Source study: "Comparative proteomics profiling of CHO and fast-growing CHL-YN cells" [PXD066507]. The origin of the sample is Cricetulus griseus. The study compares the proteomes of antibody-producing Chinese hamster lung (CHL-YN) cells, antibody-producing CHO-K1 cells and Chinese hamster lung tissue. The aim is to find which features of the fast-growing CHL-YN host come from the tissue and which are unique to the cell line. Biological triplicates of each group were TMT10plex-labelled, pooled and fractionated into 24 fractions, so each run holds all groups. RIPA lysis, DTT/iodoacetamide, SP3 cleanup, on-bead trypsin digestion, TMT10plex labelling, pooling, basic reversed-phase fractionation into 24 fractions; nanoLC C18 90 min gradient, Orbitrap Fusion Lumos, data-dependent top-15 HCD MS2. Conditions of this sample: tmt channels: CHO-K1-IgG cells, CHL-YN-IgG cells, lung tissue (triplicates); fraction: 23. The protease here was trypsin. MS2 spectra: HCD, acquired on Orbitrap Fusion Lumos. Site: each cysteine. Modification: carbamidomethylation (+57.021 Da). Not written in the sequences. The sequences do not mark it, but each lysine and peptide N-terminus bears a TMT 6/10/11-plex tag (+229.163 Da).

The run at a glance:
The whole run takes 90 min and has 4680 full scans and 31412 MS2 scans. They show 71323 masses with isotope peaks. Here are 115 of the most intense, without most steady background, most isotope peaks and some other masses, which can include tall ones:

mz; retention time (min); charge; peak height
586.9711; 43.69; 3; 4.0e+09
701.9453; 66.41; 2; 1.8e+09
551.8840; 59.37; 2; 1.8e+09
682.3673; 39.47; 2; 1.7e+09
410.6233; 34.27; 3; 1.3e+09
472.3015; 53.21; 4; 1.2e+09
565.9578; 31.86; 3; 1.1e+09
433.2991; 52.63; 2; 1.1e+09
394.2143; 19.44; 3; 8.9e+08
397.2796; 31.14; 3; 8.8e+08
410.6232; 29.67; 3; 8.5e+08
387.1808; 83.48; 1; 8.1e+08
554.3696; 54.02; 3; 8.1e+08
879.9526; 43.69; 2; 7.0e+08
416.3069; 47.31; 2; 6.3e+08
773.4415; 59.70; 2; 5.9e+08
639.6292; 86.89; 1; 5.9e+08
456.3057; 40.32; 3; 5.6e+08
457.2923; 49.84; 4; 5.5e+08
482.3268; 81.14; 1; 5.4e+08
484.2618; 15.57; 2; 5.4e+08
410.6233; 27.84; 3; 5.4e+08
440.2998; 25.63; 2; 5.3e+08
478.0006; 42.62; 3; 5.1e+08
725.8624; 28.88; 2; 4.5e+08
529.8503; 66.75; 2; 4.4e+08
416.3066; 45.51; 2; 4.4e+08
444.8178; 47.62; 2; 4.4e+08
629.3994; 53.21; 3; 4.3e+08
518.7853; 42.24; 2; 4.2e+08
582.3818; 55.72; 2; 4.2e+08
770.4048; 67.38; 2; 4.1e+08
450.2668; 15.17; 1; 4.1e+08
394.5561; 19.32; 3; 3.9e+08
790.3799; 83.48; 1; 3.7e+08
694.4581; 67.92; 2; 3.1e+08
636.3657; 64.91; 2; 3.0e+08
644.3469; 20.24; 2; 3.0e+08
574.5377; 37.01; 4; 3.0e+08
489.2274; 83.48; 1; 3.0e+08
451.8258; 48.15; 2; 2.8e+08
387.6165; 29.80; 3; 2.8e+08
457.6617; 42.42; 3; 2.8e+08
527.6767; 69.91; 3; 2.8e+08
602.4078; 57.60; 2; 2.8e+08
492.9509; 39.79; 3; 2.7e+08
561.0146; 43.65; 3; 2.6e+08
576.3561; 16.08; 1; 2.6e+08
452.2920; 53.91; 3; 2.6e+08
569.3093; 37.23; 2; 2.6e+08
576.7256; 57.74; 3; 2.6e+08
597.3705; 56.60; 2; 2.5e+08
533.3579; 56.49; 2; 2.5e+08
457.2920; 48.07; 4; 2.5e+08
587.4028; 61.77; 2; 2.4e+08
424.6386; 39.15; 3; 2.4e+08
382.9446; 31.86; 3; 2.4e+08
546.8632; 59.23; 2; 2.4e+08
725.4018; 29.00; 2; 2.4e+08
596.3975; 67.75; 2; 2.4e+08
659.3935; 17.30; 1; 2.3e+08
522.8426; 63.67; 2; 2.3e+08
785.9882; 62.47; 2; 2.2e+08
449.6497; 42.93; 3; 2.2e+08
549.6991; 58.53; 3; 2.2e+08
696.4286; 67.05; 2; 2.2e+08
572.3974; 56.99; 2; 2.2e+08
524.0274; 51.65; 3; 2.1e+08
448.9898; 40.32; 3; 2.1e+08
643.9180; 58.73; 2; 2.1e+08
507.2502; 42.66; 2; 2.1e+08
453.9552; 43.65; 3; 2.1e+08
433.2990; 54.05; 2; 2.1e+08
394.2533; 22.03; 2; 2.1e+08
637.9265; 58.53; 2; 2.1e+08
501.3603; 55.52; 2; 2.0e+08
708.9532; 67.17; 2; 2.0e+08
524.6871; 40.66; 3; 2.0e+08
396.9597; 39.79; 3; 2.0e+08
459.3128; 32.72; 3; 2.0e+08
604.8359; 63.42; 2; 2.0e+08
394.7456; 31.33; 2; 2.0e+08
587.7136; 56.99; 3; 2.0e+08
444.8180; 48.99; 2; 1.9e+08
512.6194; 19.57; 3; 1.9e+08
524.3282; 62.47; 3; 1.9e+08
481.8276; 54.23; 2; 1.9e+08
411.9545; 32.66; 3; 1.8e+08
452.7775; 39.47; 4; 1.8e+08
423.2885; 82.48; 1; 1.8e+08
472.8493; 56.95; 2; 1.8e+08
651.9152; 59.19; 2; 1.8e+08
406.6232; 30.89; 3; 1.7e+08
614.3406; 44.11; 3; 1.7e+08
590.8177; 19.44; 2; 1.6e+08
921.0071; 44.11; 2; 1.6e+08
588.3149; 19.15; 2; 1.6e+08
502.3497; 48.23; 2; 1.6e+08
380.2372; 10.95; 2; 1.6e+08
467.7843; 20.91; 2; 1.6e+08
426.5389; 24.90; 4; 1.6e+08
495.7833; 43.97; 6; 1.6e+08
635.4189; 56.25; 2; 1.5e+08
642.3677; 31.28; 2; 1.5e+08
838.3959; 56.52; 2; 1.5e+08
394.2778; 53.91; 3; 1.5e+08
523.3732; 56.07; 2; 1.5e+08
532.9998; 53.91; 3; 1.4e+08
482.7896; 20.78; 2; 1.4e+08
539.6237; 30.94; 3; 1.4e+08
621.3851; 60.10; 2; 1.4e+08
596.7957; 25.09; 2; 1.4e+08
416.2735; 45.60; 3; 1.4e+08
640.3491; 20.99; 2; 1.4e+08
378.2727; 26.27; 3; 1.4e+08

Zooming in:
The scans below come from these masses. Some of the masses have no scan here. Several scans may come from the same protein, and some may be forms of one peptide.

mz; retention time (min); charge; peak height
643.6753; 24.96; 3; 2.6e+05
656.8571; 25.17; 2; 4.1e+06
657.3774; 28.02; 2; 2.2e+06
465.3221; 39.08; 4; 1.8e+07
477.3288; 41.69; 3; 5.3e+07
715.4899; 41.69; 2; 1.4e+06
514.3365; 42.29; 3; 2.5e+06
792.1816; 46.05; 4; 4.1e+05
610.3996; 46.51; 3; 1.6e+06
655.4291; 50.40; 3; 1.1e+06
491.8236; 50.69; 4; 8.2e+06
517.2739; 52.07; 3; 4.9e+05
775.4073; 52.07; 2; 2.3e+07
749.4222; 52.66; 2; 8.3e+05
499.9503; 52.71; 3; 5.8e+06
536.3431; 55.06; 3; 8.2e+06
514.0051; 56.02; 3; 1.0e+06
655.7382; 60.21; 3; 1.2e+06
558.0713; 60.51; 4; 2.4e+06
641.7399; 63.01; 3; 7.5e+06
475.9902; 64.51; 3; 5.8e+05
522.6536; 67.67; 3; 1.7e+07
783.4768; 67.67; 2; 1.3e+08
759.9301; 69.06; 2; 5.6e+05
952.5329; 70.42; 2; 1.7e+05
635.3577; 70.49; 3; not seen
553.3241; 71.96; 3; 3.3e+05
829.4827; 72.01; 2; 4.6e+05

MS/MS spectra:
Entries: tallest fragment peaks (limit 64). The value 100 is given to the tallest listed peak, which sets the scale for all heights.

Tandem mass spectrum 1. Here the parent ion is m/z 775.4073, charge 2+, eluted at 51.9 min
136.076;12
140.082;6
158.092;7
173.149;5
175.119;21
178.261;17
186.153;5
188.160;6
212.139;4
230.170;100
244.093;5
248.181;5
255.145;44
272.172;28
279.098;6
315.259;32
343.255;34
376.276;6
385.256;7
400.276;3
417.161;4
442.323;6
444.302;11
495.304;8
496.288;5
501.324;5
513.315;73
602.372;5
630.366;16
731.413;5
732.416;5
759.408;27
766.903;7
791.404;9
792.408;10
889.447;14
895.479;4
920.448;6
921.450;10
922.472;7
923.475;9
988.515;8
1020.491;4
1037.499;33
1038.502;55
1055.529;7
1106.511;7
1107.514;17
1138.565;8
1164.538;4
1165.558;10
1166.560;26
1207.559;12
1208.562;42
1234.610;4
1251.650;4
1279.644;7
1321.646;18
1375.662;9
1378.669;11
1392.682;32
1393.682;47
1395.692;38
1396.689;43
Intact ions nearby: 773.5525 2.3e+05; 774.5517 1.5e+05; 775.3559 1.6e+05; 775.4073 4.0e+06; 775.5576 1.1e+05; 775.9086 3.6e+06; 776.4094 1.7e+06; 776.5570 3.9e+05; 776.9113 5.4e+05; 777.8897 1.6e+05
Putative IDs:
* ITGEEYDQLPR [secure]
Protein: Deoxynucleoside triphosphate triphosphohydrolase SAMHD1 (A0A8C2M3H4)
Ions assigned: y1 175.119 | y2 272.172 | y3 385.256 | y4 513.315 | y6 791.404 | y7 920.448 | y9 1106.511 | y10 1207.559 | b1 343.255 | b2 444.302 | b3 501.324 | b4 630.366 | b5 759.408 | b6 922.472 | b7 1037.499 | b8 1165.558 | y1-NH3 158.092 | y2-NH3 255.145 | y4-H2O 495.304 | y4-NH3 496.288 | a1 315.259 | a4 602.372 | a5 731.413 | TGEE internal 417.161 | immonium Y 136.076 | tag ion 230.170

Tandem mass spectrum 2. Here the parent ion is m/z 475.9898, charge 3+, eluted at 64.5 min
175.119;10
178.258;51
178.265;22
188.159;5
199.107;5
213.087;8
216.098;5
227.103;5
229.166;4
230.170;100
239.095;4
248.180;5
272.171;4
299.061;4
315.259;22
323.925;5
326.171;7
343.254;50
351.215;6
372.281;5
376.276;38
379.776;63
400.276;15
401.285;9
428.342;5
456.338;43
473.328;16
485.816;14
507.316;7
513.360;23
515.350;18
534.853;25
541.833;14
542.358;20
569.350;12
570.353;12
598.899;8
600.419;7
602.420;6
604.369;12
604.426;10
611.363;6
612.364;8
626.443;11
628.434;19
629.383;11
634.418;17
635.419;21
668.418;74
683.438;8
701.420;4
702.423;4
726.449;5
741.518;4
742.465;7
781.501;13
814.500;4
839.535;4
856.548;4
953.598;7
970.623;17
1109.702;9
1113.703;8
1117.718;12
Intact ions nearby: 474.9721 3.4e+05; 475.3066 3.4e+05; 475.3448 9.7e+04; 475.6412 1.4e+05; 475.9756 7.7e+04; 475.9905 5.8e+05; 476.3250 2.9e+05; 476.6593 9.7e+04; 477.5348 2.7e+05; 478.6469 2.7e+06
Putative IDs:
* ILPDILRK [probable]
Protein: Cystathionine beta-synthase (Cbs, G3HLE8)
Ions assigned: y1 376.276 | y4^2 379.776 | y6 970.623 | y6^2 485.816 | y7^2 542.358 | b1 343.254 | b2 456.338 | b4 668.418 | b5 781.501 | y2-NH3 515.350 | y3-NH3 628.434 | y4-NH3 741.518 | y5-NH3 856.548 | y6-NH3 953.598 | a1 315.259 | a2 428.342 | PD internal 213.087 | LPD internal 326.171 | tag ion 230.170

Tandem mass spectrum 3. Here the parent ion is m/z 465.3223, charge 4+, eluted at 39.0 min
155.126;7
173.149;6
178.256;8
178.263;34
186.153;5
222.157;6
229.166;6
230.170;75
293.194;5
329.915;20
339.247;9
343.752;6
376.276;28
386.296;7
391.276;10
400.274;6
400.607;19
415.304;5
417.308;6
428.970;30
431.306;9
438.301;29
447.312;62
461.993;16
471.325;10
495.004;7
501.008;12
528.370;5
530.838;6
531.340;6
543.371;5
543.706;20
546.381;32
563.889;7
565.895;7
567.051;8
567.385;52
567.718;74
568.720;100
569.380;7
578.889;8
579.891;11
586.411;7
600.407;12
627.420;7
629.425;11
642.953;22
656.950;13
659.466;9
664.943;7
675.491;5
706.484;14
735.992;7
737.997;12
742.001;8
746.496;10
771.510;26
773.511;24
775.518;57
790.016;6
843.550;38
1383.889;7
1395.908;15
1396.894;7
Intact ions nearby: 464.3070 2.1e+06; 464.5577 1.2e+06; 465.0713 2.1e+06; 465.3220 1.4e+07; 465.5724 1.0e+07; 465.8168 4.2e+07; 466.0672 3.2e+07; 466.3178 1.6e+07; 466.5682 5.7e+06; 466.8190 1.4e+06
Putative IDs:
* AKKPSLVAK [secure]
Protein: Elongation factor 1-delta (H671_2g6374, A0A061IHT6)
Ions assigned: y1 376.276 | y2 447.312 | y3 546.381 | y4 659.466 | y5 746.496 | y6 843.550 | b3^3 339.247 | b5^2 600.407 | b5^3 400.607 | b6^2 656.950 | b6^3 438.301 | b7^2 706.484 | b7^3 471.325 | b8^2 742.001 | b8^3 495.004 | y3-H2O 528.370 | tag ion 230.170

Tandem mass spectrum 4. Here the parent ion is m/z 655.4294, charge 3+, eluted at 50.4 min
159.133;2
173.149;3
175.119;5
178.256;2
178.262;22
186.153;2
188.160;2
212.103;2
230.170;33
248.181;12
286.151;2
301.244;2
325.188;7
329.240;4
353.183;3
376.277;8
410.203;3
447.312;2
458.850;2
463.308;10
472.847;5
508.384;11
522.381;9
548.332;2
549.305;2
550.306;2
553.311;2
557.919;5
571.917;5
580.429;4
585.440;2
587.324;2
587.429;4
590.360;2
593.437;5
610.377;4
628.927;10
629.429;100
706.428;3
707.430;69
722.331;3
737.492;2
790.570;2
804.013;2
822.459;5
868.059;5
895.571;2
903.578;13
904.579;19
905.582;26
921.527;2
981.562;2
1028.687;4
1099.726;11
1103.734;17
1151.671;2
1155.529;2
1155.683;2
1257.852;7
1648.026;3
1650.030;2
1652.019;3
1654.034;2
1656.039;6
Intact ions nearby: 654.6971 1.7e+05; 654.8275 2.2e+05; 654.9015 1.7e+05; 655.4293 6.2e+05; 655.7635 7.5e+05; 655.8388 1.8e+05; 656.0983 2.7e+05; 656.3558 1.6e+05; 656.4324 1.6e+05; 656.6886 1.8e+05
Putative IDs:
* KKVVDPFSK [secure]
Protein: Small ribosomal subunit protein eS1 (Rps3a, G3HKG8)
Ions assigned: y1 376.277 | y2 463.308 | y3 610.377 | y4 707.430 | y5 822.459 | y6 921.527 | b1 587.429 | b2^2 472.847 | b3^2 522.381 | b4^2 571.917 | b5 1257.852 | b5^2 629.429 | tag ion 230.170

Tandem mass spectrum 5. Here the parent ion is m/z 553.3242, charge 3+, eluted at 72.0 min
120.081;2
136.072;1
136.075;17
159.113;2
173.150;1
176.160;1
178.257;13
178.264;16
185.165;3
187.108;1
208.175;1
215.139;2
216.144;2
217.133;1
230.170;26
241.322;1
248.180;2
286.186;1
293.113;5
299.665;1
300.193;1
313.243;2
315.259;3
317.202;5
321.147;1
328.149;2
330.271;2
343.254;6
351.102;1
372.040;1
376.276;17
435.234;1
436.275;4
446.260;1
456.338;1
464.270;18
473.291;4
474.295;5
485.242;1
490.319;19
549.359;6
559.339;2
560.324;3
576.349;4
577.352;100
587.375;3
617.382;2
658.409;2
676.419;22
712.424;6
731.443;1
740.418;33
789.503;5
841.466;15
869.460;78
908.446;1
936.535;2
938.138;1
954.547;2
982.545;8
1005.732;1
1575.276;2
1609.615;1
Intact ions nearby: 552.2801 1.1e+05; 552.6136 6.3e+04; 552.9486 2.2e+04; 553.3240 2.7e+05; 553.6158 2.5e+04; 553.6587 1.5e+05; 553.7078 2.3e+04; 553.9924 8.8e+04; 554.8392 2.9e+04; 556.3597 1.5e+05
Putative IDs:
* SFLYEIVSNK [secure]
Protein: Deoxynucleoside triphosphate triphosphohydrolase SAMHD1 (A0A8C2M3H4)
Ions assigned: y1 376.276 | y2 490.319 | y4 676.419 | y5 789.503 | b1 317.202 | b2 464.270 | b3 577.352 | b4 740.418 | b5 869.460 | b6 982.545 | y2-NH3 473.291 | y3-NH3 560.324 | y4-H2O 658.409 | b2-H2O 446.260 | b3-H2O 559.339 | a2 436.275 | a3 549.359 | a4 712.424 | a5 841.466 | a6 954.547 | VS-CO internal 159.113 | VS internal 187.108 | YE internal 293.113 | IVS internal 300.193 | immonium F 120.081 | immonium Y 136.075 | tag ion 230.170

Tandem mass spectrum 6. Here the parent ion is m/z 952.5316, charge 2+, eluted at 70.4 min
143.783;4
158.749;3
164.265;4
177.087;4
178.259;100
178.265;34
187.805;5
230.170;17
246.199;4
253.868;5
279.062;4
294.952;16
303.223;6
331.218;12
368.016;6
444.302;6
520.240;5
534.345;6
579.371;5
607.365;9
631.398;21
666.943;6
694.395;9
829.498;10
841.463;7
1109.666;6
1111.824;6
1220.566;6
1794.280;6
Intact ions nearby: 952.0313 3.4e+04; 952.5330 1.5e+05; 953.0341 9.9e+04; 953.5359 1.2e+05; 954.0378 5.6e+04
Putative IDs:
* TLYSFFSPTPTGK [secure]
Protein: Uracil-DNA glycosylase (Ung, A0A8C2MB99)
Ions assigned: y3 534.345 | y4 631.398 | y6 829.498 | b1 331.218 | b2 444.302 | b3 607.365 | b4 694.395 | b5 841.463 | a1 303.223 | a3 579.371 | tag ion 230.170

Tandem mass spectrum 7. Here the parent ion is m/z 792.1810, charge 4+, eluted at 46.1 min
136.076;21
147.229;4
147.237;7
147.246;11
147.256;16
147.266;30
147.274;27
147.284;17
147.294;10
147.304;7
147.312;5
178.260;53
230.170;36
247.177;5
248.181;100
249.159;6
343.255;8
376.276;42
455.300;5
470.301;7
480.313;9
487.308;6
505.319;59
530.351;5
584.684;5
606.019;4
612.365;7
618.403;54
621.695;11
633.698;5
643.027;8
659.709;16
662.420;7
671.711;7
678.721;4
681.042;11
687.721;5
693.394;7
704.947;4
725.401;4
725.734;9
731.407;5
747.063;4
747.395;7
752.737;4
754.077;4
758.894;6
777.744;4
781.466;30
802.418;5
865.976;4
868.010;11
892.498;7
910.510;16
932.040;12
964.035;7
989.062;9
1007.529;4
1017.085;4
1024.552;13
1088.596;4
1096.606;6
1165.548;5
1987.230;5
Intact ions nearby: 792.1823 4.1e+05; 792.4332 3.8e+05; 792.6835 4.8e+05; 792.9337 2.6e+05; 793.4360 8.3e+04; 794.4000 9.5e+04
Putative IDs: none found

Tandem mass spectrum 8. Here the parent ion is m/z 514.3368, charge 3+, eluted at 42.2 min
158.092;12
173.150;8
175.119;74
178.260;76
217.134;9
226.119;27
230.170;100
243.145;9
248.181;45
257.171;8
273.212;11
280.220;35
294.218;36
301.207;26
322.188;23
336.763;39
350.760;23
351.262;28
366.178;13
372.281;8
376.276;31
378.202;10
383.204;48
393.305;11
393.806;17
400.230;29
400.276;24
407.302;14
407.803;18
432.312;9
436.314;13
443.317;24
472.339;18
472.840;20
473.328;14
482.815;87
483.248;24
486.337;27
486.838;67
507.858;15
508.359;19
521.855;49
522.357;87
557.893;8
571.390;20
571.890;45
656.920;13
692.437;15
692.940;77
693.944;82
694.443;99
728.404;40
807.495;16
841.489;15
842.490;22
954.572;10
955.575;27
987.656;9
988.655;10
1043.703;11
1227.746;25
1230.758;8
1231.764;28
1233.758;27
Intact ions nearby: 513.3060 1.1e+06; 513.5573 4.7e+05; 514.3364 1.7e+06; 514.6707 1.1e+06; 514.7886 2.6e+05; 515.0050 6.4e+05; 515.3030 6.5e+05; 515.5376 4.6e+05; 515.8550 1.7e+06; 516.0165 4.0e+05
Putative IDs:
* KLIGTAVPQR [secure]
Protein: Microtubule-associated protein RP/EB family member 3 (Mapre3, G3GXR7)
Ions assigned: y1 175.119 | y3 400.230 | y7 728.404 | y8 841.489 | y9 954.572 | b1^2 294.218 | b2^2 350.760 | b3^2 407.302 | b5^2 486.337 | b6^2 521.855 | b7^2 571.390 | y1-NH3 158.092 | y3-NH3 383.204 | tag ion 230.170

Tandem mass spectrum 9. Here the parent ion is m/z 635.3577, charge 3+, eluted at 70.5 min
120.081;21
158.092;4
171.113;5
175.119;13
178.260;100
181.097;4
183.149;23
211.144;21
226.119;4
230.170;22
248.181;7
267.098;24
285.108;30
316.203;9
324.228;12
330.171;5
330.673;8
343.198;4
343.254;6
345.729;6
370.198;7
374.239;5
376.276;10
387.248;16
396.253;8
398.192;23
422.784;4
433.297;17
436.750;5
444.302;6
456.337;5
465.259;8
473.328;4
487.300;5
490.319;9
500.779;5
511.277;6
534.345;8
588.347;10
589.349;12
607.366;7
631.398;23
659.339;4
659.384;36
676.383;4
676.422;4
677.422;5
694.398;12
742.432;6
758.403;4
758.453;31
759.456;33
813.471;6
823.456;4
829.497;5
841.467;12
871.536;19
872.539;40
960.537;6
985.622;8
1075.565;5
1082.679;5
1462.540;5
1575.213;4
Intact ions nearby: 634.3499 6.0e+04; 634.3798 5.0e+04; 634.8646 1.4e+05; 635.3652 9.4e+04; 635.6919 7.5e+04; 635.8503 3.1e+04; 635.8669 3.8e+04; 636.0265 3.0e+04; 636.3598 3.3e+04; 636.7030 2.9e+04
Same neutral mass as scan 6, in a different charge state and at about the same time. Shared peaks include that scan's b2, b3, b4, b5, y3, y4 and y6.
Putative IDs:
* TLYSFFSPTPTGK [secure]
Protein: Uracil-DNA glycosylase (Ung, A0A8C2MB99)
Ions assigned: y1 376.276 | y2 433.297 | y3 534.345 | y4 631.398 | y4^2 316.203 | y6 829.497 | b2 444.302 | b3 607.366 | b4 694.398 | b5 841.467 | b7 1075.565 | b3-H2O 589.349 | b4-H2O 676.383 | b5-H2O 823.456 | a5 813.471 | immonium F 120.081 | tag ion 230.170

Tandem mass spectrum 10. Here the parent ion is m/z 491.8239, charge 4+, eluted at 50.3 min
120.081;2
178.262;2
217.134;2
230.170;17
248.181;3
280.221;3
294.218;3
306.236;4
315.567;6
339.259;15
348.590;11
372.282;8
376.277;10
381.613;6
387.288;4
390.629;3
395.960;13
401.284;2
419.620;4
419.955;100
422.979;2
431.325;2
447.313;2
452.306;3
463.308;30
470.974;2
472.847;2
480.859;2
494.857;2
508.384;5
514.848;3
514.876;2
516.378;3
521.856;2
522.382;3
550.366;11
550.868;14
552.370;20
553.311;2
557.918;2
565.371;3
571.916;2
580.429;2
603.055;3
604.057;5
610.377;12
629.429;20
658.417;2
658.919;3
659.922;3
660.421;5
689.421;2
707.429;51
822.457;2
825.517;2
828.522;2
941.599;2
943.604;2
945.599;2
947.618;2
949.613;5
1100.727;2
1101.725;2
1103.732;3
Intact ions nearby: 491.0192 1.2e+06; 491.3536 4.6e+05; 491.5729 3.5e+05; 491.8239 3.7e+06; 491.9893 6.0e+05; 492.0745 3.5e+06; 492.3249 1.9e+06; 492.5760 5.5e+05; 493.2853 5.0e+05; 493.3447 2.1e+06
Same neutral mass as scan 4, in a different charge state and at about the same time. The peaks in common include scan 4's b3^2, b4^2, b5^2, y1, y2, y3, y4 and y5.
Putative IDs:
* KKVVDPFSK [secure]
Protein: Small ribosomal subunit protein eS1 (Rps3a, G3HKG8)
Ions assigned: y1 376.277 | y2 463.308 | y3 610.377 | y4 707.429 | y5 822.457 | b1^2 294.218 | b2^2 472.847 | b2^3 315.567 | b3^2 522.382 | b3^3 348.590 | b4^2 571.916 | b4^3 381.613 | b5^2 629.429 | b5^3 419.955 | b6^3 452.306 | y4-H2O 689.421 | immonium F 120.081 | tag ion 230.170

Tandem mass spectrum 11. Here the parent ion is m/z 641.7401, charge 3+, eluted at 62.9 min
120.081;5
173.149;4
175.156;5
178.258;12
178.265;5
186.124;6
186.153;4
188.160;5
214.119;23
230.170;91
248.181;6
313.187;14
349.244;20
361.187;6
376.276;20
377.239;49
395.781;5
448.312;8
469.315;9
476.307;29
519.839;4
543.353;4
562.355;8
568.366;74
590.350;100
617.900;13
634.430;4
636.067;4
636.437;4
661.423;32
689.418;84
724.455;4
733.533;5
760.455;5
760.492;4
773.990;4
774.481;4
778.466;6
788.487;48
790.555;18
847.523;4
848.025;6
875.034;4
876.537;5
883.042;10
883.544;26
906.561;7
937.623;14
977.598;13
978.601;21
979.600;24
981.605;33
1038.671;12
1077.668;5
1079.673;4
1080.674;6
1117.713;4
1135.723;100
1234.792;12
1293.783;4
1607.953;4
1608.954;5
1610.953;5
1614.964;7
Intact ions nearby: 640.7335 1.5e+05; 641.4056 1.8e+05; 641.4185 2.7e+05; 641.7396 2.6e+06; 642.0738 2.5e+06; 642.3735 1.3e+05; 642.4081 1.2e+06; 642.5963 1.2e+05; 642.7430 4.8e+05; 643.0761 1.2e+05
Putative IDs:
* FVNVVPTFGKK [secure]
Protein: Small ribosomal subunit protein eS30 (FAU, P62860)
Ions assigned: y1 376.276 | y2 733.533 | y3 790.555 | y3^2 395.781 | y4 937.623 | y4^2 469.315 | y5 1038.671 | y5^2 519.839 | y6 1135.723 | y6^2 568.366 | y7 1234.792 | y7^2 617.900 | y9^2 724.455 | y10^2 773.990 | b1 377.239 | b2 476.307 | b3 590.350 | b4 689.418 | b5 788.487 | y6-H2O 1117.713 | a1 349.244 | a2 448.312 | a3 562.355 | a4 661.423 | a5 760.492 | precursor-NH3^3 636.067 | VN-CO internal 186.124 | VN internal 214.119 | VNV internal 313.187 | PTFGK internal 760.455 | immonium F 120.081 | tag ion 230.170

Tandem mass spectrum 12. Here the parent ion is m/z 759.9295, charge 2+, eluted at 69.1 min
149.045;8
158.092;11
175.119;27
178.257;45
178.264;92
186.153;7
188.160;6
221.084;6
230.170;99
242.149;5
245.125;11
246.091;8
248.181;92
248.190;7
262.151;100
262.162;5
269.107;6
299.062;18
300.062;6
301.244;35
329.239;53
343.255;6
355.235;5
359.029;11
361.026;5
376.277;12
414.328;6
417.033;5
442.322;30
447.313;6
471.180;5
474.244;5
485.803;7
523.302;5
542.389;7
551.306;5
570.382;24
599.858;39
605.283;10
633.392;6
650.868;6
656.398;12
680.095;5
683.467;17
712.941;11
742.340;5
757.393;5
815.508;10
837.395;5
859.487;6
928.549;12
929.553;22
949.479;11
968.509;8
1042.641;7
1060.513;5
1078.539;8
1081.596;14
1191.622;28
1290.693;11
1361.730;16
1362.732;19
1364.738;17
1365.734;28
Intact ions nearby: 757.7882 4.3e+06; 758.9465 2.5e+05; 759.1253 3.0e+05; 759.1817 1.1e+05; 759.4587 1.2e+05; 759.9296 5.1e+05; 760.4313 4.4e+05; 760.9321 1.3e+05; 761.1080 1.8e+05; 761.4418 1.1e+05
Putative IDs:
* VLQLMNLTDSR [secure]
Protein: Exportin-7 isoform X2 (Xpo7, A0A9J7HD08)
Ions assigned: y1 175.119 | y2 262.151 | y8 949.479 | b1 329.239 | b2 442.322 | b3 570.382 | b4 683.467 | b6 928.549 | y1-NH3 158.092 | y2-NH3 245.125 | y9-NH3 1060.513 | a1 301.244 | a2 414.328 | a3 542.389 | LQL internal 355.235 | tag ion 230.170

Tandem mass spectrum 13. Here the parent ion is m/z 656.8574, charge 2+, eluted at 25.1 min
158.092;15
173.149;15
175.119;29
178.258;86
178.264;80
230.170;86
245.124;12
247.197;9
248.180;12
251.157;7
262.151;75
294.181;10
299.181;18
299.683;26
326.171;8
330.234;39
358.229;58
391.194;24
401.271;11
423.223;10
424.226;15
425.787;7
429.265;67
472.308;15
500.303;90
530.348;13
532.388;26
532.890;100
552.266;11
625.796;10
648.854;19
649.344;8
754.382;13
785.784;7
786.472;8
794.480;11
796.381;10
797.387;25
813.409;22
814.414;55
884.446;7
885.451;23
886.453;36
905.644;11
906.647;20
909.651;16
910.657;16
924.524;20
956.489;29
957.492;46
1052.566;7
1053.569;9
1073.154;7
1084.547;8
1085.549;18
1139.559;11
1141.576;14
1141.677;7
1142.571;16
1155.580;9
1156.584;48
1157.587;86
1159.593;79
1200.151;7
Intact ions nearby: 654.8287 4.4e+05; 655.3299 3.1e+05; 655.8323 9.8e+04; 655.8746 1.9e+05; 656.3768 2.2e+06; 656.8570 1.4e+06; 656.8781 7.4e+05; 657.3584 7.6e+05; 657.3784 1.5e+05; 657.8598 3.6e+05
Putative IDs:
* QAAPPVEESR [secure]
Protein: Thioredoxin-related transmembrane protein 4 (Tmx4, A0A8C2QG11)
Ions assigned: y1 175.119 | y2 262.151 | y3 391.194 | y7 813.409 | y8 884.446 | b1 358.229 | b2 429.265 | b3 500.303 | y1-NH3 158.092 | y2-NH3 245.124 | y7-NH3 796.381 | a1 330.234 | a2 401.271 | a3 472.308 | PPV internal 294.181 | PVE internal 326.171 | PPVE internal 423.223 | PPVEE internal 552.266 | tag ion 230.170

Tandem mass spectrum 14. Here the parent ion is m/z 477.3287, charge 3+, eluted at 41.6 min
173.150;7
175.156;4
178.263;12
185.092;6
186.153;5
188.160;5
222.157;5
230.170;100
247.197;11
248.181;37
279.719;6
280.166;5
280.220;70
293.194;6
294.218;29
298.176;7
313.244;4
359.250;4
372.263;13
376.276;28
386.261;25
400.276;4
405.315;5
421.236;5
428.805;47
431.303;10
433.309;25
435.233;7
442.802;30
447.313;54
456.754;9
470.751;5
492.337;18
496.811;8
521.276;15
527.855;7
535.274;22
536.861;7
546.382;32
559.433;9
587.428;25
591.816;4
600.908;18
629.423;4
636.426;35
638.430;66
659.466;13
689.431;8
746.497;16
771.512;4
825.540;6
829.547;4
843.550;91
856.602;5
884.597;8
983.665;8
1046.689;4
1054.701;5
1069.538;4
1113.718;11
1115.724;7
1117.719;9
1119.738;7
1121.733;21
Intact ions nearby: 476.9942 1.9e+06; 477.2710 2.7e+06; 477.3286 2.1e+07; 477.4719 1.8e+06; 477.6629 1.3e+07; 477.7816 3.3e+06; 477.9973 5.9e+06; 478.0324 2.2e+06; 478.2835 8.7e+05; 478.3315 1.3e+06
Compared with scan 3, the neutral mass is about 428.30 Da lighter. Recurring here: that scan's y1, y2, y3, y4, y5 and y6. Moved by the same mass, divided by the ion's charge: that scan's b5^2 to 386.261 (b3^2 here), b6^2 to 442.802 (b4^2 here), b7^2 to 492.337 (b5^2 here), b8^2 to 527.855 (b6^2 here).
Putative IDs:
* KPSLVAK [secure]
Protein: Elongation factor 1-delta (H671_2g6374, A0A061IHT6)
Ions assigned: y1 376.276 | y2 447.313 | y3 546.382 | y4 659.466 | y5 746.497 | y6 843.550 | b1 587.428 | b1^2 294.218 | b3 771.512 | b3^2 386.261 | b4 884.597 | b4^2 442.802 | b5 983.665 | b5^2 492.337 | b6 1054.701 | b6^2 527.855 | y1-NH3 359.250 | y6-H2O 825.540 | a1 559.433 | a4 856.602 | PSL-H2O internal 280.166 | PSL internal 298.176 | tag ion 230.170

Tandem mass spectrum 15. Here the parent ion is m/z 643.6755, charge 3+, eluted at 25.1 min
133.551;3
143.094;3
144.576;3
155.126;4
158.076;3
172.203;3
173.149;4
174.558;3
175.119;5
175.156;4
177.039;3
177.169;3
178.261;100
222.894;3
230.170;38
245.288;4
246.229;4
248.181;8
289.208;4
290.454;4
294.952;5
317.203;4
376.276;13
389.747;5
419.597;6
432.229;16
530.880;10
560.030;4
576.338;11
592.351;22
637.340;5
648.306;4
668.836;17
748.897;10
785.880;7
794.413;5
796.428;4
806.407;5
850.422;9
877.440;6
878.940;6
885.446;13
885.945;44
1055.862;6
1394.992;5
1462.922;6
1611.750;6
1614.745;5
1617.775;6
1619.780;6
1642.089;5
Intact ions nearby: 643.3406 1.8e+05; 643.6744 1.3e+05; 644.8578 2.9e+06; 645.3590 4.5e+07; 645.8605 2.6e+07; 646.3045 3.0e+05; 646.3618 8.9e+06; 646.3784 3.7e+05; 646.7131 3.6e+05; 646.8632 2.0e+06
Putative IDs:
* SDSEEKSDSEK via the M+1 peak [secure]
Protein: Translocation protein SEC62 (I79_010306, G3HI41)
Ions assigned: y1 376.276 | y3 592.351 | y5 794.413 | y6^2 576.338 | y9^2 748.897 | y10^2 806.407 | b1 317.203 | b2 432.229 | b4 648.306 | b8^2 668.836 | a1 289.208 | precursor-H2O^3 637.340 | tag ion 230.170

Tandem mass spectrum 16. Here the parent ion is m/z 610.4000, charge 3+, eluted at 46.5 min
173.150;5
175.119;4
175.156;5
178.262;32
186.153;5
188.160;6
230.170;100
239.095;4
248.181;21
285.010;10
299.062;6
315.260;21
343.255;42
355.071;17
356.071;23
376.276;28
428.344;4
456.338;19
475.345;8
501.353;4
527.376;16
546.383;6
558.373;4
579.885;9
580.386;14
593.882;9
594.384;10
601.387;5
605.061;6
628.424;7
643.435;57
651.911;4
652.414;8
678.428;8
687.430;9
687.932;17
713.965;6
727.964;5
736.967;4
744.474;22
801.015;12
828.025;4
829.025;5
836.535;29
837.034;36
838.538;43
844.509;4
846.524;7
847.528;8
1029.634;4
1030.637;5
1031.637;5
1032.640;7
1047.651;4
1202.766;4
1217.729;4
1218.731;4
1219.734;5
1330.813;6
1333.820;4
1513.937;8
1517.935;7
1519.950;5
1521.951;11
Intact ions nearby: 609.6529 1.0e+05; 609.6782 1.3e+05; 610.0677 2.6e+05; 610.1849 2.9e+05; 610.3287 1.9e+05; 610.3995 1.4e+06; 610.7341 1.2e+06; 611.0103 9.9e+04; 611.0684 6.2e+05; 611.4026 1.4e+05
Putative IDs:
* LIATSNKPAVK [secure]
Protein: BTB/POZ domain-containing adapter for CUL3-mediated RhoA degradation protein 3 isoform X3 (Kctd10, A0A9J7G107)
Ions assigned: y1 376.276 | y2 475.345 | y3 546.383 | y4 643.435 | y7^2 601.387 | y8^2 651.911 | y9^2 687.430 | b1 343.255 | b2 456.338 | b3 527.376 | b4 628.424 | b7^2 593.882 | y9-H2O^2 678.428 | a1 315.260 | a2 428.344 | tag ion 230.170 | b7^2 M+1 594.384

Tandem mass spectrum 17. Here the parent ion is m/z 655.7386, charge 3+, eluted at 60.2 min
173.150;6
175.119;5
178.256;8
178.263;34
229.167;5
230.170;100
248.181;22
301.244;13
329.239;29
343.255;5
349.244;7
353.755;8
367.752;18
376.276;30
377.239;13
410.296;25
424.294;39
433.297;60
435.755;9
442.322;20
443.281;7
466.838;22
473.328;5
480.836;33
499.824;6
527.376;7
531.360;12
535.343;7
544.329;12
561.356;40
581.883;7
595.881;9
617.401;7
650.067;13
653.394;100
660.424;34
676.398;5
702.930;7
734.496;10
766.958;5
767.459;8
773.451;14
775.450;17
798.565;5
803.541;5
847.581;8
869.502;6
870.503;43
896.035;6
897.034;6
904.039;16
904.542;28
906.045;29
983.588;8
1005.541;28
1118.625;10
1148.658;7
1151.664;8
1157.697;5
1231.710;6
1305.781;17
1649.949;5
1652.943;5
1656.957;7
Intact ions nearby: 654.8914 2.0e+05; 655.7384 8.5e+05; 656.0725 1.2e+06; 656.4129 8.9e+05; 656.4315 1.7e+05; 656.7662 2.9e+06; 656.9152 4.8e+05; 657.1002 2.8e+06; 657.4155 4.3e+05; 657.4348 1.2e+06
Putative IDs:
* FKLITEDVQGK [secure]
Protein: Small ribosomal subunit protein eS1 (Rps3a, G3HKG8)
Ions assigned: y1 376.276 | y2 433.297 | y3 561.356 | y4 660.424 | y5 775.450 | y7 1005.541 | y8 1118.625 | y9 1231.710 | b1 377.239 | b2 734.496 | b2^2 367.752 | b3 847.581 | b3^2 424.294 | b4^2 480.836 | b5^2 531.360 | b6^2 595.881 | b7 1305.781 | b7^2 653.394 | b8^2 702.930 | b9^2 766.958 | y3-NH3 544.329 | a1 349.244 | precursor-NH3^3 650.067 | tag ion 230.170 | b9^2 M+1 767.459
Probably co-isolated: VLPPNWK, 2+, precursor 656.41. Ions: b2 442.322 | y3 676.398 | y4 773.451 | y5 870.503 | y6 983.588

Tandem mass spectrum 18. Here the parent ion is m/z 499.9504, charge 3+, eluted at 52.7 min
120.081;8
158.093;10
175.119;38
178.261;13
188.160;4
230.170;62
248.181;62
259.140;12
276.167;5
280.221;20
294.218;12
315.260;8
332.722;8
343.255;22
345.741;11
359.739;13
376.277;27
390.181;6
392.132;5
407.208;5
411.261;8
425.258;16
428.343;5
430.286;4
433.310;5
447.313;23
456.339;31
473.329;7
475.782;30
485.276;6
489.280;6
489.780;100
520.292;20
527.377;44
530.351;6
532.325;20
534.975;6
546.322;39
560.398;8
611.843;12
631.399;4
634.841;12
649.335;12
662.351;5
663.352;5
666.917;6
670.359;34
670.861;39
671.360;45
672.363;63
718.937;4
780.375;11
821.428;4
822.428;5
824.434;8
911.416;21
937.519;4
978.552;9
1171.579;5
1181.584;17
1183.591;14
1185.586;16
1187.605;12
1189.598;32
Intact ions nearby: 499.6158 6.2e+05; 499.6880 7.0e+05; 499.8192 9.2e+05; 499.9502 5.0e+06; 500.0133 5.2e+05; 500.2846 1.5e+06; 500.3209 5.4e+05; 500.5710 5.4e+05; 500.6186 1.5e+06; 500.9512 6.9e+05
Putative IDs:
* KMMEIMTR [secure]
Protein: Small ribosomal subunit protein eS1 (Rps3a, G3HKG8)
Ions assigned: y1 175.119 | y2 276.167 | y3 407.208 | y4 520.292 | y5 649.335 | y6 780.375 | y7 911.416 | b1^2 294.218 | b2^2 359.739 | b3^2 425.258 | b4 978.552 | b4^2 489.780 | b5^2 546.322 | b6^2 611.843 | y1-NH3 158.093 | y2-NH3 259.140 | y3-NH3 390.181 | MME internal 392.132 | tag ion 230.170

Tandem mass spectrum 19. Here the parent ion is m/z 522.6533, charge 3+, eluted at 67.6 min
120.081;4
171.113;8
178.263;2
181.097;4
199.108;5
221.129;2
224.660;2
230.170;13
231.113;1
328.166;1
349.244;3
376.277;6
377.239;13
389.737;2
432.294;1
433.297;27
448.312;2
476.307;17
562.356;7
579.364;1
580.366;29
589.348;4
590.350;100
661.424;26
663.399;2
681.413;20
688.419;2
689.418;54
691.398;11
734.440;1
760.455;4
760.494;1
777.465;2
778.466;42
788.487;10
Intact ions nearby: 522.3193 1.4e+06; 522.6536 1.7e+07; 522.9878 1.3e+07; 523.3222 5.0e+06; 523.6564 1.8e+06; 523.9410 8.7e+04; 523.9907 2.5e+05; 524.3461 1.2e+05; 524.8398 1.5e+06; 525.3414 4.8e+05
Compared with scan 11, the neutral mass is about 357.26 Da lighter. Shared peaks include that scan's b1, b2, b3, b4, b5 and y1. Shifted by that mass, divided by the ion's charge: scan 11's y3 to 433.297 (y2 here), y4 to 580.366 (y3 here), y5 to 681.413 (y4 here), y6 to 778.466 (y5 here), y6^2 to 389.737 (y5^2 here).
Putative IDs:
* FVNVVPTFGK [secure]
Protein: Small ribosomal subunit protein eS30 (FAU, P62860)
Ions assigned: y1 376.277 | y2 433.297 | y3 580.366 | y4 681.413 | y5 778.466 | y5^2 389.737 | b1 377.239 | b2 476.307 | b3 590.350 | b4 689.418 | b5 788.487 | y4-H2O 663.399 | y5-H2O 760.455 | a1 349.244 | a2 448.312 | a3 562.356 | a4 661.424 | a5 760.494 | PT-CO internal 171.113 | PT-H2O internal 181.097 | PT internal 199.108 | immonium F 120.081 | tag ion 230.170

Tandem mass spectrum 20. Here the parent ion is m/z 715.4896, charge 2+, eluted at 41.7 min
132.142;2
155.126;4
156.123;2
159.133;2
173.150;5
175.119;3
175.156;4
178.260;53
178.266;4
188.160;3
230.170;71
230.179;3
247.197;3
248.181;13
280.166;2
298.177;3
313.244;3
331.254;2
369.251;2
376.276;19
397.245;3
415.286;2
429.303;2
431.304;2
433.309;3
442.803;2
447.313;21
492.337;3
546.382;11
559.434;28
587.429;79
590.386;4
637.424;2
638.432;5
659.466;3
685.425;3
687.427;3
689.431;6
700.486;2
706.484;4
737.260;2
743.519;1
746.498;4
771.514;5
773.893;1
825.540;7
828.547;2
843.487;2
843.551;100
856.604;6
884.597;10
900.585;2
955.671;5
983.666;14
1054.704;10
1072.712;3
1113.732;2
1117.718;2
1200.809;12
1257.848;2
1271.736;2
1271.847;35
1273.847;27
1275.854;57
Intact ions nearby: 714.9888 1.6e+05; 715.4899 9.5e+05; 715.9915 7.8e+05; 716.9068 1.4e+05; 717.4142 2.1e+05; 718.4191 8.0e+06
Same neutral mass as scan 14, at another charge and at about the same time. Recurring here: scan 14's b5^2, b6, y1, y2, y3, y4, y5 and y6.
Putative IDs:
* KPSLVAK [secure]
Protein: Elongation factor 1-delta (H671_2g6374, A0A061IHT6)
Ions assigned: y1 376.276 | y2 447.313 | y3 546.382 | y4 659.466 | y5 746.498 | y6 843.551 | b1 587.429 | b3 771.514 | b4 884.597 | b4^2 442.803 | b5 983.666 | b5^2 492.337 | b6 1054.704 | y2-H2O 429.303 | y6-H2O 825.540 | a1 559.434 | a3 743.519 | a4 856.604 | a5 955.671 | precursor-H2O^2 706.484 | PSL-H2O internal 280.166 | PSL internal 298.177 | PSLV internal 397.245 | tag ion 230.170

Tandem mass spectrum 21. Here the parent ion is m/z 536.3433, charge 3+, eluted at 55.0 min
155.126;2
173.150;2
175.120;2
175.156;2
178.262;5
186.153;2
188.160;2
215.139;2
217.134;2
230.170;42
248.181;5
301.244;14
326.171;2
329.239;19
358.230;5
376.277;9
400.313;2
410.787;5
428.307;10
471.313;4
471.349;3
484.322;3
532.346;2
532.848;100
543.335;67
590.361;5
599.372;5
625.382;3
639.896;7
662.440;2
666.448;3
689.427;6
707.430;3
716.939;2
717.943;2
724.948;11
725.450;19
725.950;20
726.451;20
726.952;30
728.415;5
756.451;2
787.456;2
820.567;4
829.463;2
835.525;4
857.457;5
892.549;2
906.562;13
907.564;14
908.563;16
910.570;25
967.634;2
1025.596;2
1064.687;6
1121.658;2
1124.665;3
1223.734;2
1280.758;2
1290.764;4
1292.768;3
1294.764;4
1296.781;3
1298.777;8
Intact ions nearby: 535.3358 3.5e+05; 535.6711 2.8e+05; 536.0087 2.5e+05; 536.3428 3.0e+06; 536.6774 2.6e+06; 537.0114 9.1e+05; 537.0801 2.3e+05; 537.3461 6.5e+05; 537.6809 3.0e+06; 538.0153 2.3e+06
Putative IDs:
* VVDPFSKK [secure]
Protein: Small ribosomal subunit protein eS1 (Rps3a, G3HKG8)
Ions assigned: y1 376.277 | y3 820.567 | y3^2 410.787 | y4 967.634 | y4^2 484.322 | y5 1064.687 | y5^2 532.848 | y6^2 590.361 | y7^2 639.896 | b1 329.239 | b2 428.307 | b3 543.335 | b5 787.456 | a1 301.244 | a2 400.313 | tag ion 230.170

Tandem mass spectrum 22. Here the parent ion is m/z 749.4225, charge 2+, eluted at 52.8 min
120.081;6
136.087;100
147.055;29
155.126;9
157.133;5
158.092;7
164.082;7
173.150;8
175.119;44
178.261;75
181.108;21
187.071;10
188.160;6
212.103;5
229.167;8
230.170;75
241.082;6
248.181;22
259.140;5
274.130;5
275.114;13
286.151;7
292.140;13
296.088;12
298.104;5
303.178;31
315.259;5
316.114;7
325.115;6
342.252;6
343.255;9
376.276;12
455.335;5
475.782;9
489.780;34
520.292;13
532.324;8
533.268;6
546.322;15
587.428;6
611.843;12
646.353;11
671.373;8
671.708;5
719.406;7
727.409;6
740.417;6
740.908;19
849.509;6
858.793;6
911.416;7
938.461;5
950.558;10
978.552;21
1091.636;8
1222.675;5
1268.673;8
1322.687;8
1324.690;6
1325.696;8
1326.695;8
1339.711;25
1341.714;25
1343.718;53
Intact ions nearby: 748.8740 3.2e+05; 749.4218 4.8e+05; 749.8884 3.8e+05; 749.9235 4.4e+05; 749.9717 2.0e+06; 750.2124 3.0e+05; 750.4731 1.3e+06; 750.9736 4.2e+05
Same neutral mass as scan 18, at another charge and at about the same time. The peaks in common include scan 18's b4, b4^2, b5^2, b6^2, y1, y4 and y7.
Putative IDs:
* KMMEIMTR [secure]
Protein: Small ribosomal subunit protein eS1 (Rps3a, G3HKG8)
Ions assigned: y1 175.119 | y4 520.292 | y7 911.416 | b1 587.428 | b3 849.509 | b4 978.552 | b4^2 489.780 | b5 1091.636 | b5^2 546.322 | b6 1222.675 | b6^2 611.843 | y1-NH3 158.092 | y2-NH3 259.140 | a4 950.558 | precursor-H2O^2 740.417 | precursor-NH3^2 740.908 | tag ion 230.170

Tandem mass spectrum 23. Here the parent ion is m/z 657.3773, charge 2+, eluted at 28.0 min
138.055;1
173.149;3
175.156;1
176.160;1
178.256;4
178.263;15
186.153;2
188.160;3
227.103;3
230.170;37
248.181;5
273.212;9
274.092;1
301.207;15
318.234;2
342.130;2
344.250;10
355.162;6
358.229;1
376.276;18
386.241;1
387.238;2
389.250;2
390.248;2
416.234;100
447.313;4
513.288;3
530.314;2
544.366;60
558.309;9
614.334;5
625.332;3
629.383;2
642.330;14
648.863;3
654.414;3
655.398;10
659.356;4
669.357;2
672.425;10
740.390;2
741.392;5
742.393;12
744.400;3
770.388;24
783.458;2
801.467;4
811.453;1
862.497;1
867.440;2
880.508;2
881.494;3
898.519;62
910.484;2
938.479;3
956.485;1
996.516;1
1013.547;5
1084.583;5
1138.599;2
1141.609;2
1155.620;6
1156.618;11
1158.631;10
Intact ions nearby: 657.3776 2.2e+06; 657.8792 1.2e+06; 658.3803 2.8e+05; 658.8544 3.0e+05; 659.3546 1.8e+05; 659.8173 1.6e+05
Putative IDs:
* ADPEQPAK [secure]
Protein: Deoxynucleoside triphosphate triphosphohydrolase SAMHD1 (A0A8C2M3H4)
Ions assigned: y1 376.276 | y2 447.313 | y3 544.366 | y4 672.425 | y5 801.467 | y6 898.519 | y7 1013.547 | b1 301.207 | b2 416.234 | b3 513.288 | b4 642.330 | b5 770.388 | b6 867.440 | b7 938.479 | y4-H2O 654.414 | y4-NH3 655.398 | y5-H2O 783.458 | y6-H2O 880.508 | y6-NH3 881.494 | y7-NH3 996.516 | a1 273.212 | a4 614.334 | a5 742.393 | a7 910.484 | precursor-NH3^2 648.863 | PE internal 227.103 | DPE internal 342.130 | PEQ internal 355.162 | tag ion 230.170

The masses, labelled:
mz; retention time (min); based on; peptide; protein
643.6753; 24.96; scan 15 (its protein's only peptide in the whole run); SDSEEKSDSEK via the M+1 peak; Translocation protein SEC62 (G3HI41) (rests on one peptide)
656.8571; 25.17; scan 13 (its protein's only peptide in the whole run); QAAPPVEESR; Tmx4 (rests on one peptide)
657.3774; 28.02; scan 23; ADPEQPAK; Deoxynucleoside triphosphate triphosphohydrolase SAMHD1 (A0A8C2M3H4)
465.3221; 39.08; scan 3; AKKPSLVAK; Elongation factor 1-delta (A0A061IHT6)
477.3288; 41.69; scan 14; KPSLVAK; Elongation factor 1-delta (A0A061IHT6)
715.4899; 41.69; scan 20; KPSLVAK; Elongation factor 1-delta (A0A061IHT6)
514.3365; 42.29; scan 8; KLIGTAVPQR; Mapre3
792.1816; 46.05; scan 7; not assigned; -
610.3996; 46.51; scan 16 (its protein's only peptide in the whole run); LIATSNKPAVK; Kctd10 (rests on one peptide)
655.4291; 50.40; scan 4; KKVVDPFSK; Rps3a
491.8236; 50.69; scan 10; KKVVDPFSK; Rps3a
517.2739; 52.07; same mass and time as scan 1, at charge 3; ITGEEYDQLPR; Deoxynucleoside triphosphate triphosphohydrolase SAMHD1 (A0A8C2M3H4)
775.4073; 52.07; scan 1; ITGEEYDQLPR; Deoxynucleoside triphosphate triphosphohydrolase SAMHD1 (A0A8C2M3H4)
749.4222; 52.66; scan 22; KMMEIMTR; Rps3a
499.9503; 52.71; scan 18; KMMEIMTR; Rps3a
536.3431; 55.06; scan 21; VVDPFSKK; Rps3a
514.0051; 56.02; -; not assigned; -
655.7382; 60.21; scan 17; FKLITEDVQGK; Rps3a
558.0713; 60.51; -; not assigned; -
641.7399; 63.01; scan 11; FVNVVPTFGKK; FAU
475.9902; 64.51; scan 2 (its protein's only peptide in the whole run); ILPDILRK; Cbs (rests on one peptide)
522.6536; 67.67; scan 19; FVNVVPTFGK; FAU
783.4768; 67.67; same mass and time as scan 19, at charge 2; FVNVVPTFGK; FAU
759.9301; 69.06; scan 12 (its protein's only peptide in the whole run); VLQLMNLTDSR; Xpo7 (rests on one peptide)
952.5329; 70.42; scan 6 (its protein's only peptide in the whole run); TLYSFFSPTPTGK; Ung (rests on one peptide)
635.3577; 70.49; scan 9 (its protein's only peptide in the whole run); TLYSFFSPTPTGK; Ung (rests on one peptide)
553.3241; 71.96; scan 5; SFLYEIVSNK; Deoxynucleoside triphosphate triphosphohydrolase SAMHD1 (A0A8C2M3H4)
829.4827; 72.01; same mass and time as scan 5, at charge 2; SFLYEIVSNK; Deoxynucleoside triphosphate triphosphohydrolase SAMHD1 (A0A8C2M3H4)

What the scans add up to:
- Scans 1, 5 and 23: 3 peptides of Deoxynucleoside triphosphate triphosphohydrolase SAMHD1 (A0A8C2M3H4). These scans cover residues 40-47, 331-340 and 509-519 of its 657 residues.
- Scans 3, 14 and 20: 2 peptides of Elongation factor 1-delta (H671_2g6374, A0A061IHT6). These scans cover residues 676-684 of its 770 residues.
- Scans 4, 10, 17, 18, 21 and 22: 4 peptides of Small ribosomal subunit protein eS1 (Rps3a, G3HKG8). These scans cover residues 19-28, 84-94 and 167-174 of its 264 residues.
- Scans 11 and 19: 2 peptides of Small ribosomal subunit protein eS30 (FAU, P62860). These scans cover residues 42-52 of its 59 residues.